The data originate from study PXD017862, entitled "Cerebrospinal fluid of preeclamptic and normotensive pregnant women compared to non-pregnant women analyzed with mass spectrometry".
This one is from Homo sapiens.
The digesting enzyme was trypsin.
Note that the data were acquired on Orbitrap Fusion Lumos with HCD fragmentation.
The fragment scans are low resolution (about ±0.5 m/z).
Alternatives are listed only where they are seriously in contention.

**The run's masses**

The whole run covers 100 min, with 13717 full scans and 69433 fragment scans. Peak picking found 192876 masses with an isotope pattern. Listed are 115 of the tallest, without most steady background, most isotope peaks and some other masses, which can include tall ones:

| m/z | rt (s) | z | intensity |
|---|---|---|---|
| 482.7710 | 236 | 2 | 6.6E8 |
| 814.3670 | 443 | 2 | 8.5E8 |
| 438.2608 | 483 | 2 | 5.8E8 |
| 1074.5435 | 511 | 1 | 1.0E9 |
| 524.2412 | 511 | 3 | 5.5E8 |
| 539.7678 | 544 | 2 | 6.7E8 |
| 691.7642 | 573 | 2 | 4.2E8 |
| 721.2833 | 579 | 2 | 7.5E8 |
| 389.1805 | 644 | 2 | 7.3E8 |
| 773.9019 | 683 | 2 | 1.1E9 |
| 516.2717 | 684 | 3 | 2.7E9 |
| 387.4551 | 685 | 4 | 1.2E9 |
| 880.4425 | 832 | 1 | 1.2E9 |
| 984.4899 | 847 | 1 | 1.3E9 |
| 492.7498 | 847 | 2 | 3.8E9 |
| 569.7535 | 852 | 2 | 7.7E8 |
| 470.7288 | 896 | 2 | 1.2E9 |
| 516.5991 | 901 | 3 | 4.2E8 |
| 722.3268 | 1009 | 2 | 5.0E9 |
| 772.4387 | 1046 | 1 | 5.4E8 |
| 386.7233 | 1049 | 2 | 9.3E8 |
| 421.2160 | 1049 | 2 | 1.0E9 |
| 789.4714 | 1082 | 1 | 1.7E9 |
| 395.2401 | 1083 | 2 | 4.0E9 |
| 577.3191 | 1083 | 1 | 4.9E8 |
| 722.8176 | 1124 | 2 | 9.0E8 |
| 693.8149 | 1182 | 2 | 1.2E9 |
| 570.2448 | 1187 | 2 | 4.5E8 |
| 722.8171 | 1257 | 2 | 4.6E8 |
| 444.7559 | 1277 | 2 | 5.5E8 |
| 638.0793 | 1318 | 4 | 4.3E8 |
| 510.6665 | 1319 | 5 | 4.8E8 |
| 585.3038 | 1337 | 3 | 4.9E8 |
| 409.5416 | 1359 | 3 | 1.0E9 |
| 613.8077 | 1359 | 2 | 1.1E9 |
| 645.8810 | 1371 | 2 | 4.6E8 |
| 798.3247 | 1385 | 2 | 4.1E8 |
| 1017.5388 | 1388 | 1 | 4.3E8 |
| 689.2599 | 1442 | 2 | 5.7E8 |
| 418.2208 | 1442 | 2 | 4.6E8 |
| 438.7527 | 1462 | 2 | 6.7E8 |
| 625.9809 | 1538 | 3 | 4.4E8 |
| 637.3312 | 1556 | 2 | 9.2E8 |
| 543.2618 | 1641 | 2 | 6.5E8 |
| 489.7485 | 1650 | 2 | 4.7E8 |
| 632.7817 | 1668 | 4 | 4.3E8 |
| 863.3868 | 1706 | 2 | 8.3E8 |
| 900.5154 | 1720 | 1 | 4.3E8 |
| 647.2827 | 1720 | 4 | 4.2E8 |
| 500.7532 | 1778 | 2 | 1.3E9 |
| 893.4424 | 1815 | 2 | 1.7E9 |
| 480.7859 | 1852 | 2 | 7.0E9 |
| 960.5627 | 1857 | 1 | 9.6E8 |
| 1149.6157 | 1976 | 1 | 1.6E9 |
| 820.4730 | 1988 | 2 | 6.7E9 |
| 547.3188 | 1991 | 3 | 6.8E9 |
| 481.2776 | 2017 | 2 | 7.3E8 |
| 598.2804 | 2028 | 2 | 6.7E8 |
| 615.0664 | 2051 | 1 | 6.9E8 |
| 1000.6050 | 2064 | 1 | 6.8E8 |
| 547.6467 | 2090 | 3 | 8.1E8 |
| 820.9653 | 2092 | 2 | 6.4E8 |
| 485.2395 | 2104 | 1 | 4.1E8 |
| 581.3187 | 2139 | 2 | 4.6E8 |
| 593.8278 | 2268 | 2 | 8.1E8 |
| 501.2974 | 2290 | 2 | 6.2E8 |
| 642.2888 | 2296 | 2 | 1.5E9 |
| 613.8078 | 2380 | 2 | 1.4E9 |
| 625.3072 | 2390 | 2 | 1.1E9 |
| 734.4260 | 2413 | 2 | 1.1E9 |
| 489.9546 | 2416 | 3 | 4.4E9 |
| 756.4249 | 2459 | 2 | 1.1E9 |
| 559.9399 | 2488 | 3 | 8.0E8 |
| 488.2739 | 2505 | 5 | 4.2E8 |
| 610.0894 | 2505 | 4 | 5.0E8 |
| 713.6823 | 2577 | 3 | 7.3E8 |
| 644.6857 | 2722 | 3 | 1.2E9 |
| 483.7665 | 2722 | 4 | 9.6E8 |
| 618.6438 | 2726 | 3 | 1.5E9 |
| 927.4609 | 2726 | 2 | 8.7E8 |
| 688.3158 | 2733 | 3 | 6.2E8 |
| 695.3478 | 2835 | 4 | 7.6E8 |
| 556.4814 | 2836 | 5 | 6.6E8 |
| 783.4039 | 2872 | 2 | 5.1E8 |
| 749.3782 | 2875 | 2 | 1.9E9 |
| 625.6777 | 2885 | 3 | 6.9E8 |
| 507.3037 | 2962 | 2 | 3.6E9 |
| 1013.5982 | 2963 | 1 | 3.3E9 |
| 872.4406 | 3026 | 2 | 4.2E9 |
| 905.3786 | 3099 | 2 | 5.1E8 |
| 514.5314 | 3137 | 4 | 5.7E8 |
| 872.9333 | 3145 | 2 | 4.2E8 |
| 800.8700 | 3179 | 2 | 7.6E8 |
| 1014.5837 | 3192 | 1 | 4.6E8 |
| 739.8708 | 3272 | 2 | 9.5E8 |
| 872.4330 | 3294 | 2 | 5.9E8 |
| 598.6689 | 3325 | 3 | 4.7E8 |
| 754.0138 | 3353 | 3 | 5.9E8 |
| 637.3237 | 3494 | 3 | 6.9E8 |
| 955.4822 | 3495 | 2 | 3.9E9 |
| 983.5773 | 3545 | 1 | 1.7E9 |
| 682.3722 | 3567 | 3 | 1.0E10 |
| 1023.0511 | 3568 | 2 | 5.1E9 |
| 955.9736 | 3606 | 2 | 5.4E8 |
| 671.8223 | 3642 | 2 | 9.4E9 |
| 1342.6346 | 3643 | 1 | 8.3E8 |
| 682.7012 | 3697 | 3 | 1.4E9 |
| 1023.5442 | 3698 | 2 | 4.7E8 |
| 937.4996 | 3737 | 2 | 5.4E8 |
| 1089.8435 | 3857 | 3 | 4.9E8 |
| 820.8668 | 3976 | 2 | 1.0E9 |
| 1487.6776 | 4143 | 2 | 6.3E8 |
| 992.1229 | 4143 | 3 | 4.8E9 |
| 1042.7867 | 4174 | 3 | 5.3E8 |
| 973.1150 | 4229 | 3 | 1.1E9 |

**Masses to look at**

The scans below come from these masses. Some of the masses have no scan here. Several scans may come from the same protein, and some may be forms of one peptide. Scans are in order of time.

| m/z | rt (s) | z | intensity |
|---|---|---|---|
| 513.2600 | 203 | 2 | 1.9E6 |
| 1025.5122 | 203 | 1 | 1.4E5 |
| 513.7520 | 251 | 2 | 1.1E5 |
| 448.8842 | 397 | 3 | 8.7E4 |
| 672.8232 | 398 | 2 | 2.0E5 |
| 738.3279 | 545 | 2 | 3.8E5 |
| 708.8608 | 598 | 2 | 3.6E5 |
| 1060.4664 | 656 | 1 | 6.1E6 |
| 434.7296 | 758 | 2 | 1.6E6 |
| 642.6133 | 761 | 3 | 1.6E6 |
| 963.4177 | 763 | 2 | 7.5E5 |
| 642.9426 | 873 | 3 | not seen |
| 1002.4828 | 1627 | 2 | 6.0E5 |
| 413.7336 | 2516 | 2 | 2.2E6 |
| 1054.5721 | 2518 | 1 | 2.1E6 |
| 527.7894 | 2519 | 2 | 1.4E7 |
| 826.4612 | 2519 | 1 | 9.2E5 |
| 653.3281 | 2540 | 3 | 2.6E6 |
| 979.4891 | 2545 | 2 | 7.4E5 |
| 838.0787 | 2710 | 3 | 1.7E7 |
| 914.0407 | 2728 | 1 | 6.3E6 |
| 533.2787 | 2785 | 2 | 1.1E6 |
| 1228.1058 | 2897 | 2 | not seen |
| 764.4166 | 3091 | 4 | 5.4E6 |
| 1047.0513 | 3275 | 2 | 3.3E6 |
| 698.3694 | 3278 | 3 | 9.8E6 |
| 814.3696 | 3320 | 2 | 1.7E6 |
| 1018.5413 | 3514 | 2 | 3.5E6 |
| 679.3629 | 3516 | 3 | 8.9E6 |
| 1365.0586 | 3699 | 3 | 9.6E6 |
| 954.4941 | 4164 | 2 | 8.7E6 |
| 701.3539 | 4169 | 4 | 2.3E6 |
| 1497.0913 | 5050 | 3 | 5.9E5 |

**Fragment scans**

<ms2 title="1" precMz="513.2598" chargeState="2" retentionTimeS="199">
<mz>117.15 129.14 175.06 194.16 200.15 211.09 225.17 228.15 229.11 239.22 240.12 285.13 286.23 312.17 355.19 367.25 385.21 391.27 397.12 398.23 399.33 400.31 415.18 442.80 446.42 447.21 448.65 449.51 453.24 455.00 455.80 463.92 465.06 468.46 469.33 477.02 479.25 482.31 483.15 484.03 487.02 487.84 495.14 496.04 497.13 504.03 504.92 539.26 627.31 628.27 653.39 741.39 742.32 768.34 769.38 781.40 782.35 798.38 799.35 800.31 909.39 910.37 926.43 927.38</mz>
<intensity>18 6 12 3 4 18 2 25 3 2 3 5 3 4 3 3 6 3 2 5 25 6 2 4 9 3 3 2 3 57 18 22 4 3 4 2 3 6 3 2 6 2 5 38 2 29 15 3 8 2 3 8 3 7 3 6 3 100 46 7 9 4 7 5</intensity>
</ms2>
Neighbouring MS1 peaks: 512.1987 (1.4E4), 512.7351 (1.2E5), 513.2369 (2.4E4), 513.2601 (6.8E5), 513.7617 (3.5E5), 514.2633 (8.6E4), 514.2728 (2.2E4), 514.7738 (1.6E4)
Shortlist:
- VQGNDISHR [very strong, 99%]
Protein: V-set and transmembrane domain-containing protein 2B (VSTM2B, A6NLU5)
Fragment assignments: 175.06 [y1], 200.15 [a2], 211.09 [b2-NH3], 228.15 [b2], 285.13 [b3], 312.17 [y2], 399.33 [y3 or b4], 455.00 [y8-H2O++], 463.92 [y8++], 504.03 [prec-H2O++], 741.39 [y6], 742.32 [y6 M+1], 781.40 [y7-NH3], 782.35 [y7-NH3 M+1], 798.38 [y7], 799.35 [y7 M+1], 909.39 [y8-NH3], 910.37 [y8-NH3 M+1], 926.43 [y8], 927.38 [y8 M+1]

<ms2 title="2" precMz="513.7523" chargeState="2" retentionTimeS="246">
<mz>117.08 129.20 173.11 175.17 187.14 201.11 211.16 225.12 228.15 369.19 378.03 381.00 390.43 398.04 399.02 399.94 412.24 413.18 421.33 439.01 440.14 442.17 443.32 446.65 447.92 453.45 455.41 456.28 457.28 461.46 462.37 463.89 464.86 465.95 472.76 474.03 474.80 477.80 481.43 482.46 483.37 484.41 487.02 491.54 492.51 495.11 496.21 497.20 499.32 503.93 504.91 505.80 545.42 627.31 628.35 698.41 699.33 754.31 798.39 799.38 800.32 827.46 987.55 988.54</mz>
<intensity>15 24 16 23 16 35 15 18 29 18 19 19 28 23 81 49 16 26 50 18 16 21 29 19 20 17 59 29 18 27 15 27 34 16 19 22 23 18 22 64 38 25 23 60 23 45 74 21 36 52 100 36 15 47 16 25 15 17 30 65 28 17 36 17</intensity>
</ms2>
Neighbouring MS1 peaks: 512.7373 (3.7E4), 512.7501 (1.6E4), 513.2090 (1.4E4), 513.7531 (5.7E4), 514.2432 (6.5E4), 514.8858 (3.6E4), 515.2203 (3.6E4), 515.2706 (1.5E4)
Shortlist:
- VQGN(deam)DISHR [strong, 85%]
Protein: V-set and transmembrane domain-containing protein 2B (VSTM2B, A6NLU5)
Fragment assignments: 175.17 [y1], 211.16 [b2-NH3], 228.15 [b2], 504.91 [prec-H2O++], 627.31 [y5], 799.38 [y7], 800.32 [y7 M+1]

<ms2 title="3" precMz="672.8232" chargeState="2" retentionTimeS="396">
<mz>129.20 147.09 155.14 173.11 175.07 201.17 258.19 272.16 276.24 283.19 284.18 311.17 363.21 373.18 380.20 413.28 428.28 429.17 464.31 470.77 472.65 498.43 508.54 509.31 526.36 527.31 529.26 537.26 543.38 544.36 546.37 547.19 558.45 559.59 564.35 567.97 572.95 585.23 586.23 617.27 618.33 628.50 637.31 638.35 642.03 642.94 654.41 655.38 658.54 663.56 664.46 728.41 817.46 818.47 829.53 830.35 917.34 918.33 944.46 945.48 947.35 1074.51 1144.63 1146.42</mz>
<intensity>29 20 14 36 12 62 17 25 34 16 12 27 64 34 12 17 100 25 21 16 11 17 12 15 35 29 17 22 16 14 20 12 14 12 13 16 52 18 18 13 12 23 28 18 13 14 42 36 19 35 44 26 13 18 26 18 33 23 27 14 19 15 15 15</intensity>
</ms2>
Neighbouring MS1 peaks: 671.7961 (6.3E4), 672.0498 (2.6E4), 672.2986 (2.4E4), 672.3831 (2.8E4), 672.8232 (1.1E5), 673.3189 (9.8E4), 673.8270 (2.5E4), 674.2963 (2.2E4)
Shortlist:
- AEAEDTGKDPVGR [very strong, 99%]
Protein: Multimerin-2 (MMRN2, Q9H8L6)
Fragment assignments: 173.11 [a2], 175.07 [y1], 201.17 [b2], 272.16 [b3], 373.18 [a4], 428.28 [y4], 429.17 [y4 M+1], 537.26 [y10++], 543.38 [y5], 572.95 [y11++], 617.27 [b6], 637.31 [y12++], 654.41 [y6-NH3], 663.56 [prec-H2O++], 728.41 [y7], 829.53 [y8], 830.35 [y8 M+1], 917.34 [b9], 918.33 [b9 M+1], 944.46 [y9], 945.48 [y9 M+1], 1144.63 [y11]

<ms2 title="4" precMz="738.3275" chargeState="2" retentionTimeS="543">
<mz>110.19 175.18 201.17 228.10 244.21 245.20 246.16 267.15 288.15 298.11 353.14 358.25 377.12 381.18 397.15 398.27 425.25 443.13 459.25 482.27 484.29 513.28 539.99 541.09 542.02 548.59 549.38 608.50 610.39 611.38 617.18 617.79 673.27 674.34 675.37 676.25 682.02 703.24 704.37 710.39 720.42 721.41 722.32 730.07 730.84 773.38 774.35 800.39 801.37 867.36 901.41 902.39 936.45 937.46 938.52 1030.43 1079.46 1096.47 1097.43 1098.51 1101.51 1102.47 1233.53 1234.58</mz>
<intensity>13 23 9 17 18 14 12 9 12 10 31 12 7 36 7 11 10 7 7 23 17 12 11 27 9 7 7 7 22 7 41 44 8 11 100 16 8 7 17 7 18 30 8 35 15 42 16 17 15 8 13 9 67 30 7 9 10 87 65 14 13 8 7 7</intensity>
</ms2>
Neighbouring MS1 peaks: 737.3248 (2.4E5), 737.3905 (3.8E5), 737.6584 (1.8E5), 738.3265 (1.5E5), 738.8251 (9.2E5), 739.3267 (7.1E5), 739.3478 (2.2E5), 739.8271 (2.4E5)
Shortlist:
- SSAEAQ(deam)TPEDTPNK [very strong, 98%]
Protein: Trans-Golgi network integral membrane protein 2 (TGOLN2, O43493)
Fragment assignments: 175.18 [b2], 228.10 [b3-H2O], 244.21 [y2-NH3], 358.25 [y3], 459.25 [y4], 703.24 [y6], 773.38 [b8], 774.35 [b8 M+1], 800.39 [y7], 901.41 [y8], 1030.43 [y9], 1101.51 [y10], 1102.47 [y10 M+1]

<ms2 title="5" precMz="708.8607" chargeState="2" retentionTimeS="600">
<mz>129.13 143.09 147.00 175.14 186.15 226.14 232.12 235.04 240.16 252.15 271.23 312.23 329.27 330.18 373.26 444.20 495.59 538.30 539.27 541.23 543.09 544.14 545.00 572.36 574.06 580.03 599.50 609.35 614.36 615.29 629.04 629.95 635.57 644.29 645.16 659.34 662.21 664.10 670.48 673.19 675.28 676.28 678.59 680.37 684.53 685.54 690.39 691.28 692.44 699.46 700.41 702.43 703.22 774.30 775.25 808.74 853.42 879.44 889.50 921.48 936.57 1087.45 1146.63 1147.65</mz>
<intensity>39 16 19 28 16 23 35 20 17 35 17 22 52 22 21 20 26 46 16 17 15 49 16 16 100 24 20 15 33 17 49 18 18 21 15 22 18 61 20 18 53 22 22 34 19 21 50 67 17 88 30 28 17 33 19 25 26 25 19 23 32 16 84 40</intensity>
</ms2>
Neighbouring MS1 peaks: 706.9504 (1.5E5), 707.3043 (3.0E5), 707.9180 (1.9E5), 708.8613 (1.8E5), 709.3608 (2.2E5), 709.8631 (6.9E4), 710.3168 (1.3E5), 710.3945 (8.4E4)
Shortlist:
- AAQPQFVHPEHR [very strong, 99%]
Protein: Calsyntenin-1 (CLSTN1, O94985)
Fragment assignments: 143.09 [b2], 175.14 [y1], 271.23 [b3], 312.23 [y2], 538.30 [y4], 539.27 [y4 M+1], 574.06 [y9++], 675.28 [y5], 676.28 [y5 M+1], 774.30 [y6], 775.25 [y6 M+1], 879.44 [b8], 921.48 [y7], 1087.45 [b10-H2O], 1146.63 [y9], 1147.65 [y9 M+1]

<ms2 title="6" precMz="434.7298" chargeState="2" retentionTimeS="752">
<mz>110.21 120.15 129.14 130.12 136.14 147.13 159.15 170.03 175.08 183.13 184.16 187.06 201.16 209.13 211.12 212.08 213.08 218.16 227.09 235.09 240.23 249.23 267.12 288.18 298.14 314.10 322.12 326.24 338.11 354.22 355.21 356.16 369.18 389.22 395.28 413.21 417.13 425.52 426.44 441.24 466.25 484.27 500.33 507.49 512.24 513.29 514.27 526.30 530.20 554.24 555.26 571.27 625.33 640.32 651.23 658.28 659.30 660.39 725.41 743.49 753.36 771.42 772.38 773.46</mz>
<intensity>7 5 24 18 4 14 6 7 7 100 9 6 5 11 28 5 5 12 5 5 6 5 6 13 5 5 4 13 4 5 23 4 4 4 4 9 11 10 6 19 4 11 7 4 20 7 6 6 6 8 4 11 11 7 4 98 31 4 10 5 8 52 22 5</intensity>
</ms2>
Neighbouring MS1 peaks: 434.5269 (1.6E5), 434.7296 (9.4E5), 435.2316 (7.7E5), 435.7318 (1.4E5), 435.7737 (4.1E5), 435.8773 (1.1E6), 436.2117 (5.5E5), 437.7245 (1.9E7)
Shortlist:
- EAIAEHAK [very strong, 99%]
Protein: Prolyl endopeptidase-like (PREPL, Q4J6C6)
Fragment assignments: 110.21 [imm(H)], 129.14 [y1-H2O], 147.13 [y1], 183.13 [b2-H2O], 218.16 [y2], 314.10 [b3], 338.11 [y3-NH3], 355.21 [y3], 356.16 [y3 M+1], 466.25 [y4-H2O], 484.27 [y4]

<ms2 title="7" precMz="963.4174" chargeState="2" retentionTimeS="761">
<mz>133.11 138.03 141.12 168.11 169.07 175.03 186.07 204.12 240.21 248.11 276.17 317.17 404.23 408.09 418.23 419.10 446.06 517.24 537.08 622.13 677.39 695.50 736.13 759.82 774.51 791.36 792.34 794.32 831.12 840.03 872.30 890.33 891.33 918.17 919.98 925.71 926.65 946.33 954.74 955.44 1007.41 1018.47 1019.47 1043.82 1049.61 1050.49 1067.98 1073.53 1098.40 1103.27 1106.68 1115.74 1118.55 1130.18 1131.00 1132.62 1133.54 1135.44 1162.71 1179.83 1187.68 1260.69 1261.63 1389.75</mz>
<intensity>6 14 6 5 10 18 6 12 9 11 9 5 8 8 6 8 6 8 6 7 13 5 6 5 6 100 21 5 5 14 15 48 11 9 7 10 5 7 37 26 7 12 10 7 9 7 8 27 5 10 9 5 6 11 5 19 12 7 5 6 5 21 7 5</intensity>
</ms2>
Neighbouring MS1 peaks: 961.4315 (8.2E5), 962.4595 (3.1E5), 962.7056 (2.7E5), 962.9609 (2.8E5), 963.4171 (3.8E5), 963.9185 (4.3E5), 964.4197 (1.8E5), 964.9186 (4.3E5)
Shortlist:
- SC(cam)C(cam)EEQNKVNC(cam)LQTR [very strong, 99%]
Protein: Afamin (AFM, P43652)
Fragment assignments: 175.03 [y1], 248.11 [b2], 276.17 [y2], 404.23 [y3], 408.09 [b3], 517.24 [y4], 537.08 [b4], 677.39 [y5], 695.50 [y11++], 759.82 [y12++], 791.36 [y6], 792.34 [y6 M+1], 794.32 [b6], 840.03 [y13++], 890.33 [y7], 891.33 [y7 M+1], 919.98 [y14++], 954.74 [prec-H2O++], 1018.47 [y8 or b8-H2O], 1118.55 [b9-NH3], 1132.62 [y9], 1133.54 [y9 M+1], 1135.44 [b9], 1260.69 [y10], 1261.63 [y10 M+1], 1389.75 [y11]

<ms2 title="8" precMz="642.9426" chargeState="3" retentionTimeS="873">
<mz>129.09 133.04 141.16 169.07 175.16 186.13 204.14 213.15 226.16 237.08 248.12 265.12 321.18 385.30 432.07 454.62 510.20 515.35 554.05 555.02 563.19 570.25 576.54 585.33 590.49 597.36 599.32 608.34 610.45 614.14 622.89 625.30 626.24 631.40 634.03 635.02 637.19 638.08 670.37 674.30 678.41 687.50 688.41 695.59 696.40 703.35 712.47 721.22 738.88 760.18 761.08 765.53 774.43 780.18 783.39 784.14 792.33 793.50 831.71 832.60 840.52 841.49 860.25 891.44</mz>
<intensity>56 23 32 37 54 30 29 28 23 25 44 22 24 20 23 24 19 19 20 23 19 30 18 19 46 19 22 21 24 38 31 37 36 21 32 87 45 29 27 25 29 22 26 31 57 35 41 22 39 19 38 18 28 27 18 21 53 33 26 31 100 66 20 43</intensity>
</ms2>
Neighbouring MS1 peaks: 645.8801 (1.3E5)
Against scan 7, the neutral mass is about 0.99 Da heavier. Recurring here: that scan's b2, y1 and y13++.
Shortlist:
- SC(cam)C(cam)EEQNKVNC(cam)LQ(deam)TR [strong, 90%]
Protein: Afamin (AFM, P43652)
Fragment assignments: 175.16 [y1], 248.12 [b2], 454.62 [b7++], 614.14 [y14+++], 625.30 [b10++], 631.40 [y10++], 637.19 [prec-H2O+++], 678.41 [y5], 774.43 [y6-H2O], 792.33 [y6], 793.50 [y6 M+1], 840.52 [y13++], 891.44 [y7]

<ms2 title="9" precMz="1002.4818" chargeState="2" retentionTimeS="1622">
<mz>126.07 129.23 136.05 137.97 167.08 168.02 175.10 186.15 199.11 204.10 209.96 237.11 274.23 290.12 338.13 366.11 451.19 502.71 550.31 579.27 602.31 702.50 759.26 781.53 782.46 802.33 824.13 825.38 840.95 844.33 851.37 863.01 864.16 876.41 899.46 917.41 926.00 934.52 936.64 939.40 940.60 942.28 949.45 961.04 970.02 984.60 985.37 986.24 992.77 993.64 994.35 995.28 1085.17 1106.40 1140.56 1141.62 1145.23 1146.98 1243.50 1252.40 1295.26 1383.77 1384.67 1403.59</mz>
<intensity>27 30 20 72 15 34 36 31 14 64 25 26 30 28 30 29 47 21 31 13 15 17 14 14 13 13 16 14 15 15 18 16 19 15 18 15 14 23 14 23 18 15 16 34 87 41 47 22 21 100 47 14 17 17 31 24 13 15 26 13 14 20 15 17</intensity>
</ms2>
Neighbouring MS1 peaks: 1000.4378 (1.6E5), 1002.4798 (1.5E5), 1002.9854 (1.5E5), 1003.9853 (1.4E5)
Shortlist:
- KYNSQNQ(deam)SNNQFVLYR [weak, 40%]
- KYNSQNQSNN(deam)QFVLYR [very weak, 15%]
- KYNSQNQSN(deam)NQFVLYR [very weak, 10%]
- KYNSQN(deam)QSNNQFVLYR [very weak, 10%]
Protein: Kininogen-1 (KNG1, P01042), if the peptide is right
Fragment assignments, taking the likeliest candidate: 136.05 [imm(Y)], 175.10 [y1], 274.23 [b2-H2O], 338.13 [y2], 451.19 [y3], 550.31 [y4], 939.40 [y7], 993.64 [prec-H2O++], 994.35 [prec-NH3++], 1140.56 [y9], 1141.62 [y9 M+1], 1383.77 [y11], 1384.67 [y11 M+1]

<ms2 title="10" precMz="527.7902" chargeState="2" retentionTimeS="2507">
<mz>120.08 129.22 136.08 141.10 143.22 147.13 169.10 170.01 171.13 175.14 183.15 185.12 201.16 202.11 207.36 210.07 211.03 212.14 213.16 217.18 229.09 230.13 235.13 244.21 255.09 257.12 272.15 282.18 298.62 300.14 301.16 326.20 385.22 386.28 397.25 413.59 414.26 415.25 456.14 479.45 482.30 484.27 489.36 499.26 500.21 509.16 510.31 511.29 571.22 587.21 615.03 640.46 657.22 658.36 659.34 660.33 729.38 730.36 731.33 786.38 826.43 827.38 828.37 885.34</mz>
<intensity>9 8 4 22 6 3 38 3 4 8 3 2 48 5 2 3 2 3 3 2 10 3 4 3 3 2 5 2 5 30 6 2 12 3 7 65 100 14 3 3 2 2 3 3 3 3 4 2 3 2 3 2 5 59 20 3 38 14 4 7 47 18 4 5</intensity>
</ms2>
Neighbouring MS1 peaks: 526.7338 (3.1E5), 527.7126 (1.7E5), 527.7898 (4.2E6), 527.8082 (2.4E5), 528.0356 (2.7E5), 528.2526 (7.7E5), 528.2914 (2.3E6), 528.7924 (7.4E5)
Shortlist:
- DIPAMLPAAR [very strong, 98%]
Protein: Protein YIPF3 (YIPF3, Q9GZM5)
Fragment assignments: 175.14 [y1], 201.16 [a2], 229.09 [b2], 300.14 [y3-NH3], 326.20 [b3], 413.59 [y8++], 414.26 [y4], 415.25 [y4 M+1], 658.36 [y6], 659.34 [y6 M+1], 729.38 [y7], 730.36 [y7 M+1], 826.43 [y8], 827.38 [y8 M+1]

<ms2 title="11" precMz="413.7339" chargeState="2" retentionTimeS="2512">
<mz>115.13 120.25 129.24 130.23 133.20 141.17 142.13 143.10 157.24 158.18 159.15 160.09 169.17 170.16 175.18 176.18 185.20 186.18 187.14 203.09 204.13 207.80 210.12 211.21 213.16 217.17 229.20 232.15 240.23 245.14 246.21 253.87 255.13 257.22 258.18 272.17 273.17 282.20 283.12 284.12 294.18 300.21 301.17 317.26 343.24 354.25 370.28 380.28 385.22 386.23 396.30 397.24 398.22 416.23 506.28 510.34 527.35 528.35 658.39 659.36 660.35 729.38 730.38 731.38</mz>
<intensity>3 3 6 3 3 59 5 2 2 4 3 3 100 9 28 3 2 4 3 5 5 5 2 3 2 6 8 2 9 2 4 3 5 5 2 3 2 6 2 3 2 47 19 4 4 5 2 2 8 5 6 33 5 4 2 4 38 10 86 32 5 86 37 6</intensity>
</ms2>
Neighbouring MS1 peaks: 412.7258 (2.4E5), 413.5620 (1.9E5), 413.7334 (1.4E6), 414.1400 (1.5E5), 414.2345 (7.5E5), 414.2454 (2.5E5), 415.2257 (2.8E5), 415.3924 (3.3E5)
Against scan 10, this peptide measures about 228.11 Da lighter. The peaks in common include that scan's y1, y6 and y7.
Shortlist:
- PAMLPAAR [very strong, 99%]
Protein: Protein YIPF3 (YIPF3, Q9GZM5)
Fragment assignments: 141.17 [a2], 169.17 [b2], 175.18 [y1], 229.20 [y2-NH3], 246.21 [y2], 272.17 [a3], 282.20 [b3-H2O], 300.21 [b3], 317.26 [y3], 397.24 [y4-NH3], 398.22 [y4-NH3 M+1], 527.35 [y5], 528.35 [y5 M+1], 658.39 [y6], 659.36 [y6 M+1], 729.38 [y7], 730.38 [y7 M+1]

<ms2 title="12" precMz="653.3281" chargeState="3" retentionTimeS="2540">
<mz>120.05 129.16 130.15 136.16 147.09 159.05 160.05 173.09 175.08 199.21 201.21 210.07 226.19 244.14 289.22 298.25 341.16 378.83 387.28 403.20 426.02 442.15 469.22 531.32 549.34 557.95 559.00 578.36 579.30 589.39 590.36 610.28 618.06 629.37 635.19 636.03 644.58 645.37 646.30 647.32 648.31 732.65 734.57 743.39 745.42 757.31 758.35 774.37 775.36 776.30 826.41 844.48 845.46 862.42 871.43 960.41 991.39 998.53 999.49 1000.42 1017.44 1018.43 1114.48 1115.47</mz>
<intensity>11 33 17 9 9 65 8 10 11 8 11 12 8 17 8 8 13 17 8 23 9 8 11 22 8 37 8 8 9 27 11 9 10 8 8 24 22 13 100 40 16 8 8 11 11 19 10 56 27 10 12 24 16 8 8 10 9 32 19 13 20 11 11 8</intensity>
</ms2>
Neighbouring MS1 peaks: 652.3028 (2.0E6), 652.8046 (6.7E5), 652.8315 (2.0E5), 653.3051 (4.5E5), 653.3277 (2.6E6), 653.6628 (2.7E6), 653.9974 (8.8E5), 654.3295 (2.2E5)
Shortlist:
- ISIKPTCTPGWQGWNNR [very strong, 99%]
Protein: Calsyntenin-1 (CLSTN1, O94985)
Fragment assignments: 159.05 [imm(W)], 173.09 [a2], 175.08 [y1], 201.21 [b2], 289.22 [y2], 403.20 [y3], 442.15 [b4], 557.95 [y9++], 589.39 [y4], 590.36 [y4 M+1], 646.30 [y5], 647.32 [y5 M+1], 743.39 [b7], 757.31 [y6-NH3], 758.35 [y6-NH3 M+1], 774.37 [y6], 775.36 [y6 M+1], 826.41 [b8-H2O or b15-H2O++], 844.48 [b8], 845.46 [b8 M+1], 960.41 [y7], 998.53 [b10], 999.49 [b10 M+1], 1017.44 [y8], 1018.43 [y8 M+1], 1114.48 [y9], 1115.47 [y9 M+1]

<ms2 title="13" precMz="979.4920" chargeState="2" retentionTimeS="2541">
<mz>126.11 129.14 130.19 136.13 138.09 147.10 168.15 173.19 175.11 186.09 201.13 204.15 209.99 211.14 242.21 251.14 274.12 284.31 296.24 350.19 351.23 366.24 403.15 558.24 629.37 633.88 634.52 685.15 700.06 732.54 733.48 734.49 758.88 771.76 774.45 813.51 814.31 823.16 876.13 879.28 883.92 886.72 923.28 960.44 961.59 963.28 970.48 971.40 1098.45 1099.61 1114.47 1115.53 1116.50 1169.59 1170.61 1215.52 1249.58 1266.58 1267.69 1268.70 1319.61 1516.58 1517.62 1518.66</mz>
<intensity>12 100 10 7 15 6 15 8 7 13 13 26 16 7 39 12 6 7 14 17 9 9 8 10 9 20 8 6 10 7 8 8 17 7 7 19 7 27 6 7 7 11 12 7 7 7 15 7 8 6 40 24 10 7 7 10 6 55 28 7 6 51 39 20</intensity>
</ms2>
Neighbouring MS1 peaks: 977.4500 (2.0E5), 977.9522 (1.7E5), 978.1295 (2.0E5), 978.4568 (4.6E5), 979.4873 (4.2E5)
Same neutral mass as scan 12, in a different charge state and at about the same time. Recurring here: that scan's b2, y1, y3, y6, y7, y9 and y9++.
Shortlist:
- ISIKPTCTPGWQGWNNR [very strong, 99%]
Protein: Calsyntenin-1 (CLSTN1, O94985)
Fragment assignments: 173.19 [a2], 175.11 [y1], 201.13 [b2], 296.24 [b3-H2O], 403.15 [y3], 558.24 [y9++], 629.37 [y5-NH3], 758.88 [y13++], 774.45 [y6], 823.16 [y14++], 879.28 [y15++], 923.28 [y16++ or b9-H2O], 960.44 [y7], 970.48 [prec-H2O++], 1114.47 [y9], 1115.53 [y9 M+1], 1215.52 [y10], 1516.58 [y13], 1517.62 [y13 M+1]

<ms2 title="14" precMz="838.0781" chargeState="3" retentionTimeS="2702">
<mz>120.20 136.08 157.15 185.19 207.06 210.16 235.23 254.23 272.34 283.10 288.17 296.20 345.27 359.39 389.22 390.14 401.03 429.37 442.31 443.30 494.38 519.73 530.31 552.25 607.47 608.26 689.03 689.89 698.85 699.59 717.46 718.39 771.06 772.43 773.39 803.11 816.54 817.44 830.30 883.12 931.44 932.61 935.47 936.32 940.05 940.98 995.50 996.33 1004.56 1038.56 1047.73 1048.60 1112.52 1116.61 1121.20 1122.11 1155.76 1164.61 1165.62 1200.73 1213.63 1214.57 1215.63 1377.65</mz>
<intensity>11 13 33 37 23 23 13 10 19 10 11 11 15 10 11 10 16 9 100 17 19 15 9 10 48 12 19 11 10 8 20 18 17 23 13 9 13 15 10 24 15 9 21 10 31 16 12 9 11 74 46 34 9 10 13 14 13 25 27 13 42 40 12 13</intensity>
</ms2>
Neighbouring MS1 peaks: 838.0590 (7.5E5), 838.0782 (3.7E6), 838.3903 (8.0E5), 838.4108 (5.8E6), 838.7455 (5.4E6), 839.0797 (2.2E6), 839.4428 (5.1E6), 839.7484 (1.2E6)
Shortlist:
- IASFSQNC(cam)DIYPGKDFVQPPTK [very strong, 98%]
Protein: Kininogen-1 (KNG1, P01042)
Fragment assignments: 120.20 [imm(F)], 136.08 [imm(Y)], 157.15 [a2], 185.19 [b2], 254.23 [b3-H2O], 272.34 [b3], 345.27 [y3], 442.31 [y4], 443.30 [y4 M+1], 607.47 [y11++], 689.03 [y12++], 698.85 [b12++ or y18+++], 803.11 [y14++], 816.54 [y7], 883.12 [y15++], 931.44 [y8], 932.61 [y8 M+1], 940.05 [y16++], 1038.56 [y18-H2O++], 1047.73 [y18++], 1116.61 [y10], 1121.20 [y19++], 1155.76 [y20-H2O++], 1164.61 [y20++], 1213.63 [y11]

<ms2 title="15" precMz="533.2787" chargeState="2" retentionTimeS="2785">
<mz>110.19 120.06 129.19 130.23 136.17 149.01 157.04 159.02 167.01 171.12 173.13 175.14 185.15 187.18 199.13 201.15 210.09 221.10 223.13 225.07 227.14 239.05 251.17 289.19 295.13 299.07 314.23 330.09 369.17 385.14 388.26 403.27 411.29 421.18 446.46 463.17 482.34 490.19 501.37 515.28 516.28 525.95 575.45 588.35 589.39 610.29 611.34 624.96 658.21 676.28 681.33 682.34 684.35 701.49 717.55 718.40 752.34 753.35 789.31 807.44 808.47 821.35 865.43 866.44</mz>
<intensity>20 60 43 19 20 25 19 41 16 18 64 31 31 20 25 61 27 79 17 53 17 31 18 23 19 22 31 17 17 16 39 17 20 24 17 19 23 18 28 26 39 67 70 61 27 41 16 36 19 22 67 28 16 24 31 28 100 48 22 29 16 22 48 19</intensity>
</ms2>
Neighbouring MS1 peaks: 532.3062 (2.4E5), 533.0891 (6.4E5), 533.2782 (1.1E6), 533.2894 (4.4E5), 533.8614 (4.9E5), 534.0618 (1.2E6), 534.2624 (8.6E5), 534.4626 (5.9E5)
Shortlist:
- SLIAAFCGQR [very strong, 99%]
Protein: Multiple epidermal growth factor-like domains protein 8 (MEGF8, Q7Z7M0)
Fragment assignments: 120.06 [imm(F)], 157.04 [y1-H2O], 173.13 [a2], 175.14 [y1], 201.15 [b2], 314.23 [b3], 385.14 [b4], 463.17 [y4], 610.29 [y5], 611.34 [y5 M+1], 681.33 [y6], 682.34 [y6 M+1], 752.34 [y7], 753.35 [y7 M+1], 865.43 [y8], 866.44 [y8 M+1]

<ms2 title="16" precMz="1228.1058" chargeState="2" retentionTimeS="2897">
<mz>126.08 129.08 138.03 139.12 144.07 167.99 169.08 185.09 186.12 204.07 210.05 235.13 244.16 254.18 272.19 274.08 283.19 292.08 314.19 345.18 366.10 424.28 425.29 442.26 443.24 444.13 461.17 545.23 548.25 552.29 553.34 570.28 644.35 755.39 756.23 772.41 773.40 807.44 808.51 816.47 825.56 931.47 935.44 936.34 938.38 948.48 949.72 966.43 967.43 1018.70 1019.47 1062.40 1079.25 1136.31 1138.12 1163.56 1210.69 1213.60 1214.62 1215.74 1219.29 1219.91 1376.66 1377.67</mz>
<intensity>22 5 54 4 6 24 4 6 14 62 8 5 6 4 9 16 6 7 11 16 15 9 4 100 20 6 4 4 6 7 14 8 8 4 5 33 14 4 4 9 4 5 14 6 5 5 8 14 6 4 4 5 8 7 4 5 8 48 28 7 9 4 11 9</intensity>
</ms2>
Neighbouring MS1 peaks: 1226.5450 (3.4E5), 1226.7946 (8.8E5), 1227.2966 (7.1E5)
Against scan 14, the neutral mass is about 57.02 Da lighter. Shared peaks include scan 14's b2, b3, y3, y4, y7, y8 and y11.
Shortlist:
- IASFSQNCDIYPGKDFVQPPTK [very strong, 99%]
Protein: Kininogen-1 (KNG1, P01042)
Fragment assignments: 129.08 [y1-H2O], 185.09 [b2], 244.16 [a3], 254.18 [b3-H2O], 272.19 [b3], 345.18 [y3], 424.28 [y4-H2O], 442.26 [y4], 443.24 [y4 M+1], 552.29 [y5-H2O], 553.34 [y5-NH3], 570.28 [y5], 816.47 [y7], 931.47 [y8], 938.38 [a9], 948.48 [b9-H2O], 966.43 [b9], 967.43 [b9 M+1], 1062.40 [b10-NH3], 1213.60 [y11], 1214.62 [y11 M+1], 1219.29 [prec-H2O++], 1376.66 [y12], 1377.67 [y12 M+1]

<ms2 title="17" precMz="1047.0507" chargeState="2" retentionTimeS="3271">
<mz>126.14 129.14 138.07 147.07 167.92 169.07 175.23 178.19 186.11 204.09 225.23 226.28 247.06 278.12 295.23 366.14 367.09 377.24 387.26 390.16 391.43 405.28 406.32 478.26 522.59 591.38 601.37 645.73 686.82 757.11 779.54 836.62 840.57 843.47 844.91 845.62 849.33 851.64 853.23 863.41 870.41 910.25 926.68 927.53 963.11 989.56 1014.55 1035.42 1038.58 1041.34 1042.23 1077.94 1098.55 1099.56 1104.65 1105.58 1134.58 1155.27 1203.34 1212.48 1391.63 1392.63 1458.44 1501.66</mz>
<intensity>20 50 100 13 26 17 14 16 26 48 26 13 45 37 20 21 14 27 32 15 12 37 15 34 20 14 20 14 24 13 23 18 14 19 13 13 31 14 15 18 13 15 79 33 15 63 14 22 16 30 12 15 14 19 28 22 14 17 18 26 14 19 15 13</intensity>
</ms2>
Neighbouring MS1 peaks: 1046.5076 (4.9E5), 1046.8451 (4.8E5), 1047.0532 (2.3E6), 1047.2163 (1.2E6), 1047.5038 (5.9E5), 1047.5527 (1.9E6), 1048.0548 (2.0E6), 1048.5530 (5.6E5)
Shortlist:
- KIYPTVNC(cam)QPLGMISLMK [very strong, 99%]
Protein: Kininogen-1 (KNG1, P01042)
Fragment assignments: 129.14 [y1-H2O], 147.07 [y1], 225.23 [b2-NH3], 278.12 [y2], 377.24 [a3], 387.26 [b3-H2O], 405.28 [b3], 478.26 [y4], 591.38 [y5], 601.37 [b10++], 779.54 [y7], 844.91 [y15++], 926.68 [y16++], 989.56 [y9], 1104.65 [b9], 1105.58 [b9 M+1], 1391.63 [y12]

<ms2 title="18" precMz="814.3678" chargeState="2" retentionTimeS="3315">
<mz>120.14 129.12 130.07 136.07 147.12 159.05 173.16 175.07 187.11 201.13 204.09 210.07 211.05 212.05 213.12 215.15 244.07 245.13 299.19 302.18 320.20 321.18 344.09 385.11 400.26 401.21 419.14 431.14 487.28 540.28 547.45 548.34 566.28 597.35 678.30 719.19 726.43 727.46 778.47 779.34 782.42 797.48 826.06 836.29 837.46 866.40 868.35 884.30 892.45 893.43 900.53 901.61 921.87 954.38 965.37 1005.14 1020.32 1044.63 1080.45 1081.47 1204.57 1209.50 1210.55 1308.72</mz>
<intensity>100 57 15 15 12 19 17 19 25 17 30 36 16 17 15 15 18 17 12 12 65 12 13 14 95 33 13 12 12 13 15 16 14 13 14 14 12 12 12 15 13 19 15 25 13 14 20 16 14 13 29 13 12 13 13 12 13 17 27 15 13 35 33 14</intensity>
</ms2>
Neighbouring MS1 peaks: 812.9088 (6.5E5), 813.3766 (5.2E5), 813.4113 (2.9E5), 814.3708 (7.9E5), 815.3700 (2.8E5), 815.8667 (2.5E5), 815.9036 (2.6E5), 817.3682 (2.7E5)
Shortlist:
- DGFVQ(deam)DEGTMFPVGK [very strong, 99%]
Protein: Complement component C7 (C7, P10643)
Fragment assignments: 120.14 [imm(F)], 129.12 [y1-H2O], 147.12 [y1], 173.16 [b2], 187.11 [y2-NH3], 204.09 [y2], 320.20 [b3], 400.26 [y4], 401.21 [y4 M+1], 419.14 [b4], 548.34 [b5], 678.30 [y6], 779.34 [y7], 836.29 [y8], 837.46 [y8 M+1], 965.37 [y9], 1080.45 [y10], 1209.50 [y11], 1210.55 [y11 M+1], 1308.72 [y12]

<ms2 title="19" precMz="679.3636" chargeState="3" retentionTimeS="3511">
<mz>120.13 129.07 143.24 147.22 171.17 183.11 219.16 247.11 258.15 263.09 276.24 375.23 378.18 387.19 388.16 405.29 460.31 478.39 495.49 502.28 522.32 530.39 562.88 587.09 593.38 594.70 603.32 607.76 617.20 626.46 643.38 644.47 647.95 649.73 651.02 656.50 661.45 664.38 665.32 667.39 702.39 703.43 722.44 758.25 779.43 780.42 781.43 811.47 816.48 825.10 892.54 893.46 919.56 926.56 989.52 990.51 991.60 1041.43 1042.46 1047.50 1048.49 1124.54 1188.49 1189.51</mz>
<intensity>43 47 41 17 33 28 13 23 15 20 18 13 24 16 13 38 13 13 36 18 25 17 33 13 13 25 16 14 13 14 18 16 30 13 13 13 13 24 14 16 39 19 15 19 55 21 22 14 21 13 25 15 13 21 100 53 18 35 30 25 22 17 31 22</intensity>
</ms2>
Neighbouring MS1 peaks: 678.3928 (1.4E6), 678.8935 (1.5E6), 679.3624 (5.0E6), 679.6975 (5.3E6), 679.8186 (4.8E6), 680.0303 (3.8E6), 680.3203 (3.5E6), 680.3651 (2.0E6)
Against scan 17, the neutral mass is about 57.02 Da lighter. Shared peaks include scan 17's b3, y1, y4, y7 and y9. Shifted by that mass: that scan's b9 to 1047.50.
Shortlist:
- KIYPTVNCQPLGMISLMK [very strong, 99%]
Protein: Kininogen-1 (KNG1, P01042)
Fragment assignments: 129.07 [y1-H2O], 147.22 [y1], 387.19 [b3-H2O], 405.29 [b3], 460.31 [b8++ or y4-H2O], 478.39 [y4], 495.49 [y9++], 502.28 [b4], 603.32 [b5], 702.39 [b6], 703.43 [b6 M+1], 722.44 [y6], 779.43 [y7], 780.42 [y7 M+1], 816.48 [b7 or y15++], 892.54 [y8], 893.46 [y8 M+1], 919.56 [b8], 989.52 [y9], 990.51 [y9 M+1], 1047.50 [b9]

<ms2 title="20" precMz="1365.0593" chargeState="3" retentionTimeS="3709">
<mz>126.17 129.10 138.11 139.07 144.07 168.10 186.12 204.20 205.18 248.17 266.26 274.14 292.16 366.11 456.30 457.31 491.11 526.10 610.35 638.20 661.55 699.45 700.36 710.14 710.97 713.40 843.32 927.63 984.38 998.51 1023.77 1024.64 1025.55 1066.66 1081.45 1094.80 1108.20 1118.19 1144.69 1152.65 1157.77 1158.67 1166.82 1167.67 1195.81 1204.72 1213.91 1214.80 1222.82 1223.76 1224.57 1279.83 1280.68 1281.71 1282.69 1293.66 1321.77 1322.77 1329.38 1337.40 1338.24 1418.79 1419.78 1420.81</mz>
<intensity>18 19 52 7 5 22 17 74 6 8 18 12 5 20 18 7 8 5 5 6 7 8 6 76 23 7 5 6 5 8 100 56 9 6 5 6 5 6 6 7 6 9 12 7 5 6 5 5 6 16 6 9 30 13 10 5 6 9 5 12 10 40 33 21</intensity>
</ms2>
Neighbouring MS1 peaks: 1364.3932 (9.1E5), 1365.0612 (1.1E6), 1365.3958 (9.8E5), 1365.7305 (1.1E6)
Shortlist:
- HKPWLEPTYHGIVTENDNTVLLDPPLIALDKDAPLR at M+2 [moderate, 75%]
- HKPWLEPTYHGIVTENDN(deam)TVLLDPPLIALDKDAPLR at M+1 [very weak, 5%]
- HKPWLEPTYHGIVTEN(deam)DNTVLLDPPLIALDKDAPLR at M+1 [very weak, 5%]
Protein: Calsyntenin-1 (CLSTN1, O94985)
Fragment assignments, taking the likeliest candidate: 248.17 [b2-H2O], 266.26 [b2], 456.30 [y4], 457.31 [y4 M+1], 661.55 [y12++], 699.45 [y6], 710.14 [y13++], 927.63 [y8], 998.51 [y9], 1066.66 [b18++], 1108.20 [b19-H2O++], 1152.65 [b9], 1157.77 [b20-H2O++], 1166.82 [b20++], 1279.83 [b22++], 1321.77 [y12], 1337.40 [b23++], 1418.79 [y13], 1419.78 [y13 M+1]

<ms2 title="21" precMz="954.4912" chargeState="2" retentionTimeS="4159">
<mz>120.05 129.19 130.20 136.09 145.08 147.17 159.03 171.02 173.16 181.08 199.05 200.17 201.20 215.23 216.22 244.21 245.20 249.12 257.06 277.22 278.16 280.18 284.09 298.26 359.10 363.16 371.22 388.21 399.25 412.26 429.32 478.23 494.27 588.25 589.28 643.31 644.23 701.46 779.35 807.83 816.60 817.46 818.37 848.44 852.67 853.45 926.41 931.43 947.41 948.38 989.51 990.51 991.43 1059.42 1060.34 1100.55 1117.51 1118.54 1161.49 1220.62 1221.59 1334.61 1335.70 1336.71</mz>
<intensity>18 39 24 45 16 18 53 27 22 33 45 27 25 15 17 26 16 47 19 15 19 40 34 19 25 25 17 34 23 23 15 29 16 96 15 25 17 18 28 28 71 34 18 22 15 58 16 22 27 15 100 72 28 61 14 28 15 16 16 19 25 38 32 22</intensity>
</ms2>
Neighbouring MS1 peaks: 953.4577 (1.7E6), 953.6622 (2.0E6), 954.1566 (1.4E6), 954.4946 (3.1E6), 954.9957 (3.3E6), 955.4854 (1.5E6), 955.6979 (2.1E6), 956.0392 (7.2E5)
Compared with scan 19, the neutral mass is about 128.10 Da lighter. Recurring here: scan 19's y1, y4, y7 and y9. Moved by the same mass: that scan's b3 to 277.22 (b2 here).
Shortlist:
- IYPTVNCQPLGMISLMK [very strong, 99%]
Protein: Kininogen-1 (KNG1, P01042)
Fragment assignments: 129.19 [y1-H2O], 136.09 [imm(Y)], 147.17 [y1], 249.12 [a2], 277.22 [b2], 278.16 [y2], 478.23 [y4], 779.35 [y7], 816.60 [y15++], 989.51 [y9], 990.51 [y9 M+1], 1100.55 [y10-NH3], 1117.51 [y10], 1220.62 [y11], 1334.61 [y12], 1335.70 [y12 M+1]

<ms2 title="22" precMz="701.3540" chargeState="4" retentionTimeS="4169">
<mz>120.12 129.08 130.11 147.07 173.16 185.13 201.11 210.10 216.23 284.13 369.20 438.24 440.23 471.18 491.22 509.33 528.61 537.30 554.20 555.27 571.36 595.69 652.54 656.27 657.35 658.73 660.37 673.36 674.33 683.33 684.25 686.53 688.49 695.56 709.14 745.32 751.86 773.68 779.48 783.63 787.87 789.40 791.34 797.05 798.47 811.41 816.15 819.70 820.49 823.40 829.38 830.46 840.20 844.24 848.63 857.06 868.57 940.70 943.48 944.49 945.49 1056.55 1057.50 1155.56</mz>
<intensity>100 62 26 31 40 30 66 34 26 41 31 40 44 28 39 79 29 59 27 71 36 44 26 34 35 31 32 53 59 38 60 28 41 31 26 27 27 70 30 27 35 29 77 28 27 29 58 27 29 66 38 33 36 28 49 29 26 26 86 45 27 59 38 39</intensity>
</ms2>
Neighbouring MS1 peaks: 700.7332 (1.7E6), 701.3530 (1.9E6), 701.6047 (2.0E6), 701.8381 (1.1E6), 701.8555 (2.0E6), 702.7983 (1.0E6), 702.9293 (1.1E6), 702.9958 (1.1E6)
Shortlist:
- ISQACELHVAGFDFEVLNEGFLVHK [very strong, 99%]
Protein: Beta-1,4-glucuronyltransferase 1 (B4GAT1, O43505)
Fragment assignments: 120.12 [imm(F)], 129.08 [y1-H2O], 147.07 [y1], 173.16 [a2], 201.11 [b2], 284.13 [y2], 491.22 [b9++], 555.27 [b11++], 686.53 [b13++], 745.32 [b7], 773.68 [y13++], 811.41 [y7-H2O], 829.38 [y7], 943.48 [y8], 944.49 [y8 M+1], 1056.55 [y9], 1057.50 [y9 M+1], 1155.56 [y10]

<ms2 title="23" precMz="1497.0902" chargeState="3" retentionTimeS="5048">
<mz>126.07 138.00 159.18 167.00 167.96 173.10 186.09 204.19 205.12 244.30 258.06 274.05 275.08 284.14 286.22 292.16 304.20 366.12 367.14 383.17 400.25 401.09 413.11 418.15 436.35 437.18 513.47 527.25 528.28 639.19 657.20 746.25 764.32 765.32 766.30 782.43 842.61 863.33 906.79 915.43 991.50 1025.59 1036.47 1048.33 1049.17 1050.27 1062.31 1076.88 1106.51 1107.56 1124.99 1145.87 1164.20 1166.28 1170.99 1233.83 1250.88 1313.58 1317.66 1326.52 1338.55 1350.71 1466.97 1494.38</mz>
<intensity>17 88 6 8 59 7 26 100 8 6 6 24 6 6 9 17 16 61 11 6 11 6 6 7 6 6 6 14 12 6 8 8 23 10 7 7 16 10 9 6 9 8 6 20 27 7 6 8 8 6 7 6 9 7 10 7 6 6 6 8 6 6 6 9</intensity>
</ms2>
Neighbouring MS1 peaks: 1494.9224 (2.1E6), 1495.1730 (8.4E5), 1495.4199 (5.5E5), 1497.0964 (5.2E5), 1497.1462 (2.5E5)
Shortlist:
- WVNLPEESLLRPAYVVPWQDPWEPFYVAGGKVPTFDER at M+2 [weak, 60%]
Protein: Beta-1,4-glucuronyltransferase 1 (B4GAT1, O43505), if the peptide is right
Fragment assignments: 258.06 [a2], 286.22 [b2], 304.20 [y2], 400.25 [b3], 746.25 [y6-H2O], 764.32 [y6], 765.32 [y6 M+1], 863.33 [y7], 906.79 [y16++], 991.50 [y8], 1048.33 [y9 or y18++], 1338.55 [b22++]

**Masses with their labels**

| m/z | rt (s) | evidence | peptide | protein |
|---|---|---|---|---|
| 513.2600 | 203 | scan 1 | VQGNDISHR | VSTM2B |
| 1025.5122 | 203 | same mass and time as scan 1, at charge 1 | VQGNDISHR | VSTM2B |
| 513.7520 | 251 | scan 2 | VQGN(deam)DISHR | VSTM2B |
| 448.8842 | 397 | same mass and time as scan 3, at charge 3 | AEAEDTGKDPVGR | MMRN2 |
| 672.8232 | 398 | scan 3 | AEAEDTGKDPVGR | MMRN2 |
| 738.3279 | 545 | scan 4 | SSAEAQ(deam)TPEDTPNK | TGOLN2 |
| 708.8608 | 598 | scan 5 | AAQPQFVHPEHR | CLSTN1 |
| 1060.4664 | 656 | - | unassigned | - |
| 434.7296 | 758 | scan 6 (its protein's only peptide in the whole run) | EAIAEHAK | PREPL (rests on one peptide) |
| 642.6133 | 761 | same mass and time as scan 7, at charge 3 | SC(cam)C(cam)EEQNKVNC(cam)LQTR | AFM |
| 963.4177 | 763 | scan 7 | SC(cam)C(cam)EEQNKVNC(cam)LQTR | AFM |
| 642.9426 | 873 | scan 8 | SC(cam)C(cam)EEQNKVNC(cam)LQ(deam)TR | AFM |
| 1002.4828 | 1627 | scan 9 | KYNSQNQ(deam)SNNQFVLYR (only a guess) | KNG1, if the peptide is right |
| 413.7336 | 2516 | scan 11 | PAMLPAAR | YIPF3 |
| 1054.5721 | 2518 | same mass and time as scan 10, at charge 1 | DIPAMLPAAR | YIPF3 |
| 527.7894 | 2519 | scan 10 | DIPAMLPAAR | YIPF3 |
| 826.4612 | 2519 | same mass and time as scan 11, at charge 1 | PAMLPAAR | YIPF3 |
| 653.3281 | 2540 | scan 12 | ISIKPTCTPGWQGWNNR | CLSTN1 |
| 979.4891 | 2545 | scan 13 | ISIKPTCTPGWQGWNNR | CLSTN1 |
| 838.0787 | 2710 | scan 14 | IASFSQNC(cam)DIYPGKDFVQPPTK | KNG1 |
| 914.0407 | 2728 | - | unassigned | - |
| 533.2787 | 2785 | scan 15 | SLIAAFCGQR | MEGF8 |
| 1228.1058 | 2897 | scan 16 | IASFSQNCDIYPGKDFVQPPTK | KNG1 |
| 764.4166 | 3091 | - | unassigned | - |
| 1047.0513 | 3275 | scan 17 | KIYPTVNC(cam)QPLGMISLMK | KNG1 |
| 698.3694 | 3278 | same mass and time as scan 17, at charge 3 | KIYPTVNC(cam)QPLGMISLMK | KNG1 |
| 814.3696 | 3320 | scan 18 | DGFVQ(deam)DEGTMFPVGK | C7 |
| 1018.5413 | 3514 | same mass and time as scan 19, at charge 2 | KIYPTVNCQPLGMISLMK | KNG1 |
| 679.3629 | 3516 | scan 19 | KIYPTVNCQPLGMISLMK | KNG1 |
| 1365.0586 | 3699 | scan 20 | HKPWLEPTYHGIVTENDNTVLLDPPLIALDKDAPLR at M+2 (uncertain) | CLSTN1 |
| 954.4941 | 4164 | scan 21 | IYPTVNCQPLGMISLMK | KNG1 |
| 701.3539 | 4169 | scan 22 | ISQACELHVAGFDFEVLNEGFLVHK | B4GAT1 |
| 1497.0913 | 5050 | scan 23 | WVNLPEESLLRPAYVVPWQDPWEPFYVAGGKVPTFDER at M+2 (uncertain) | B4GAT1, if the peptide is right |

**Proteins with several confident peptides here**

- Scans 5, 12, 13 and 20: 3 peptides of Calsyntenin-1 (CLSTN1, O94985). These scans cover residues 34-69, 255-271 and 826-837 of its 981 residues.
- Scans 10 and 11: 2 peptides of Protein YIPF3 (YIPF3, Q9GZM5). These scans cover residues 321-330 of its 350 residues.
- Scans 14, 16, 17, 19 and 21: 3 peptides of Kininogen-1 (KNG1, P01042). These scans cover residues 241-262 and 363-380 of its 644 residues. Scan 9 may belong here too.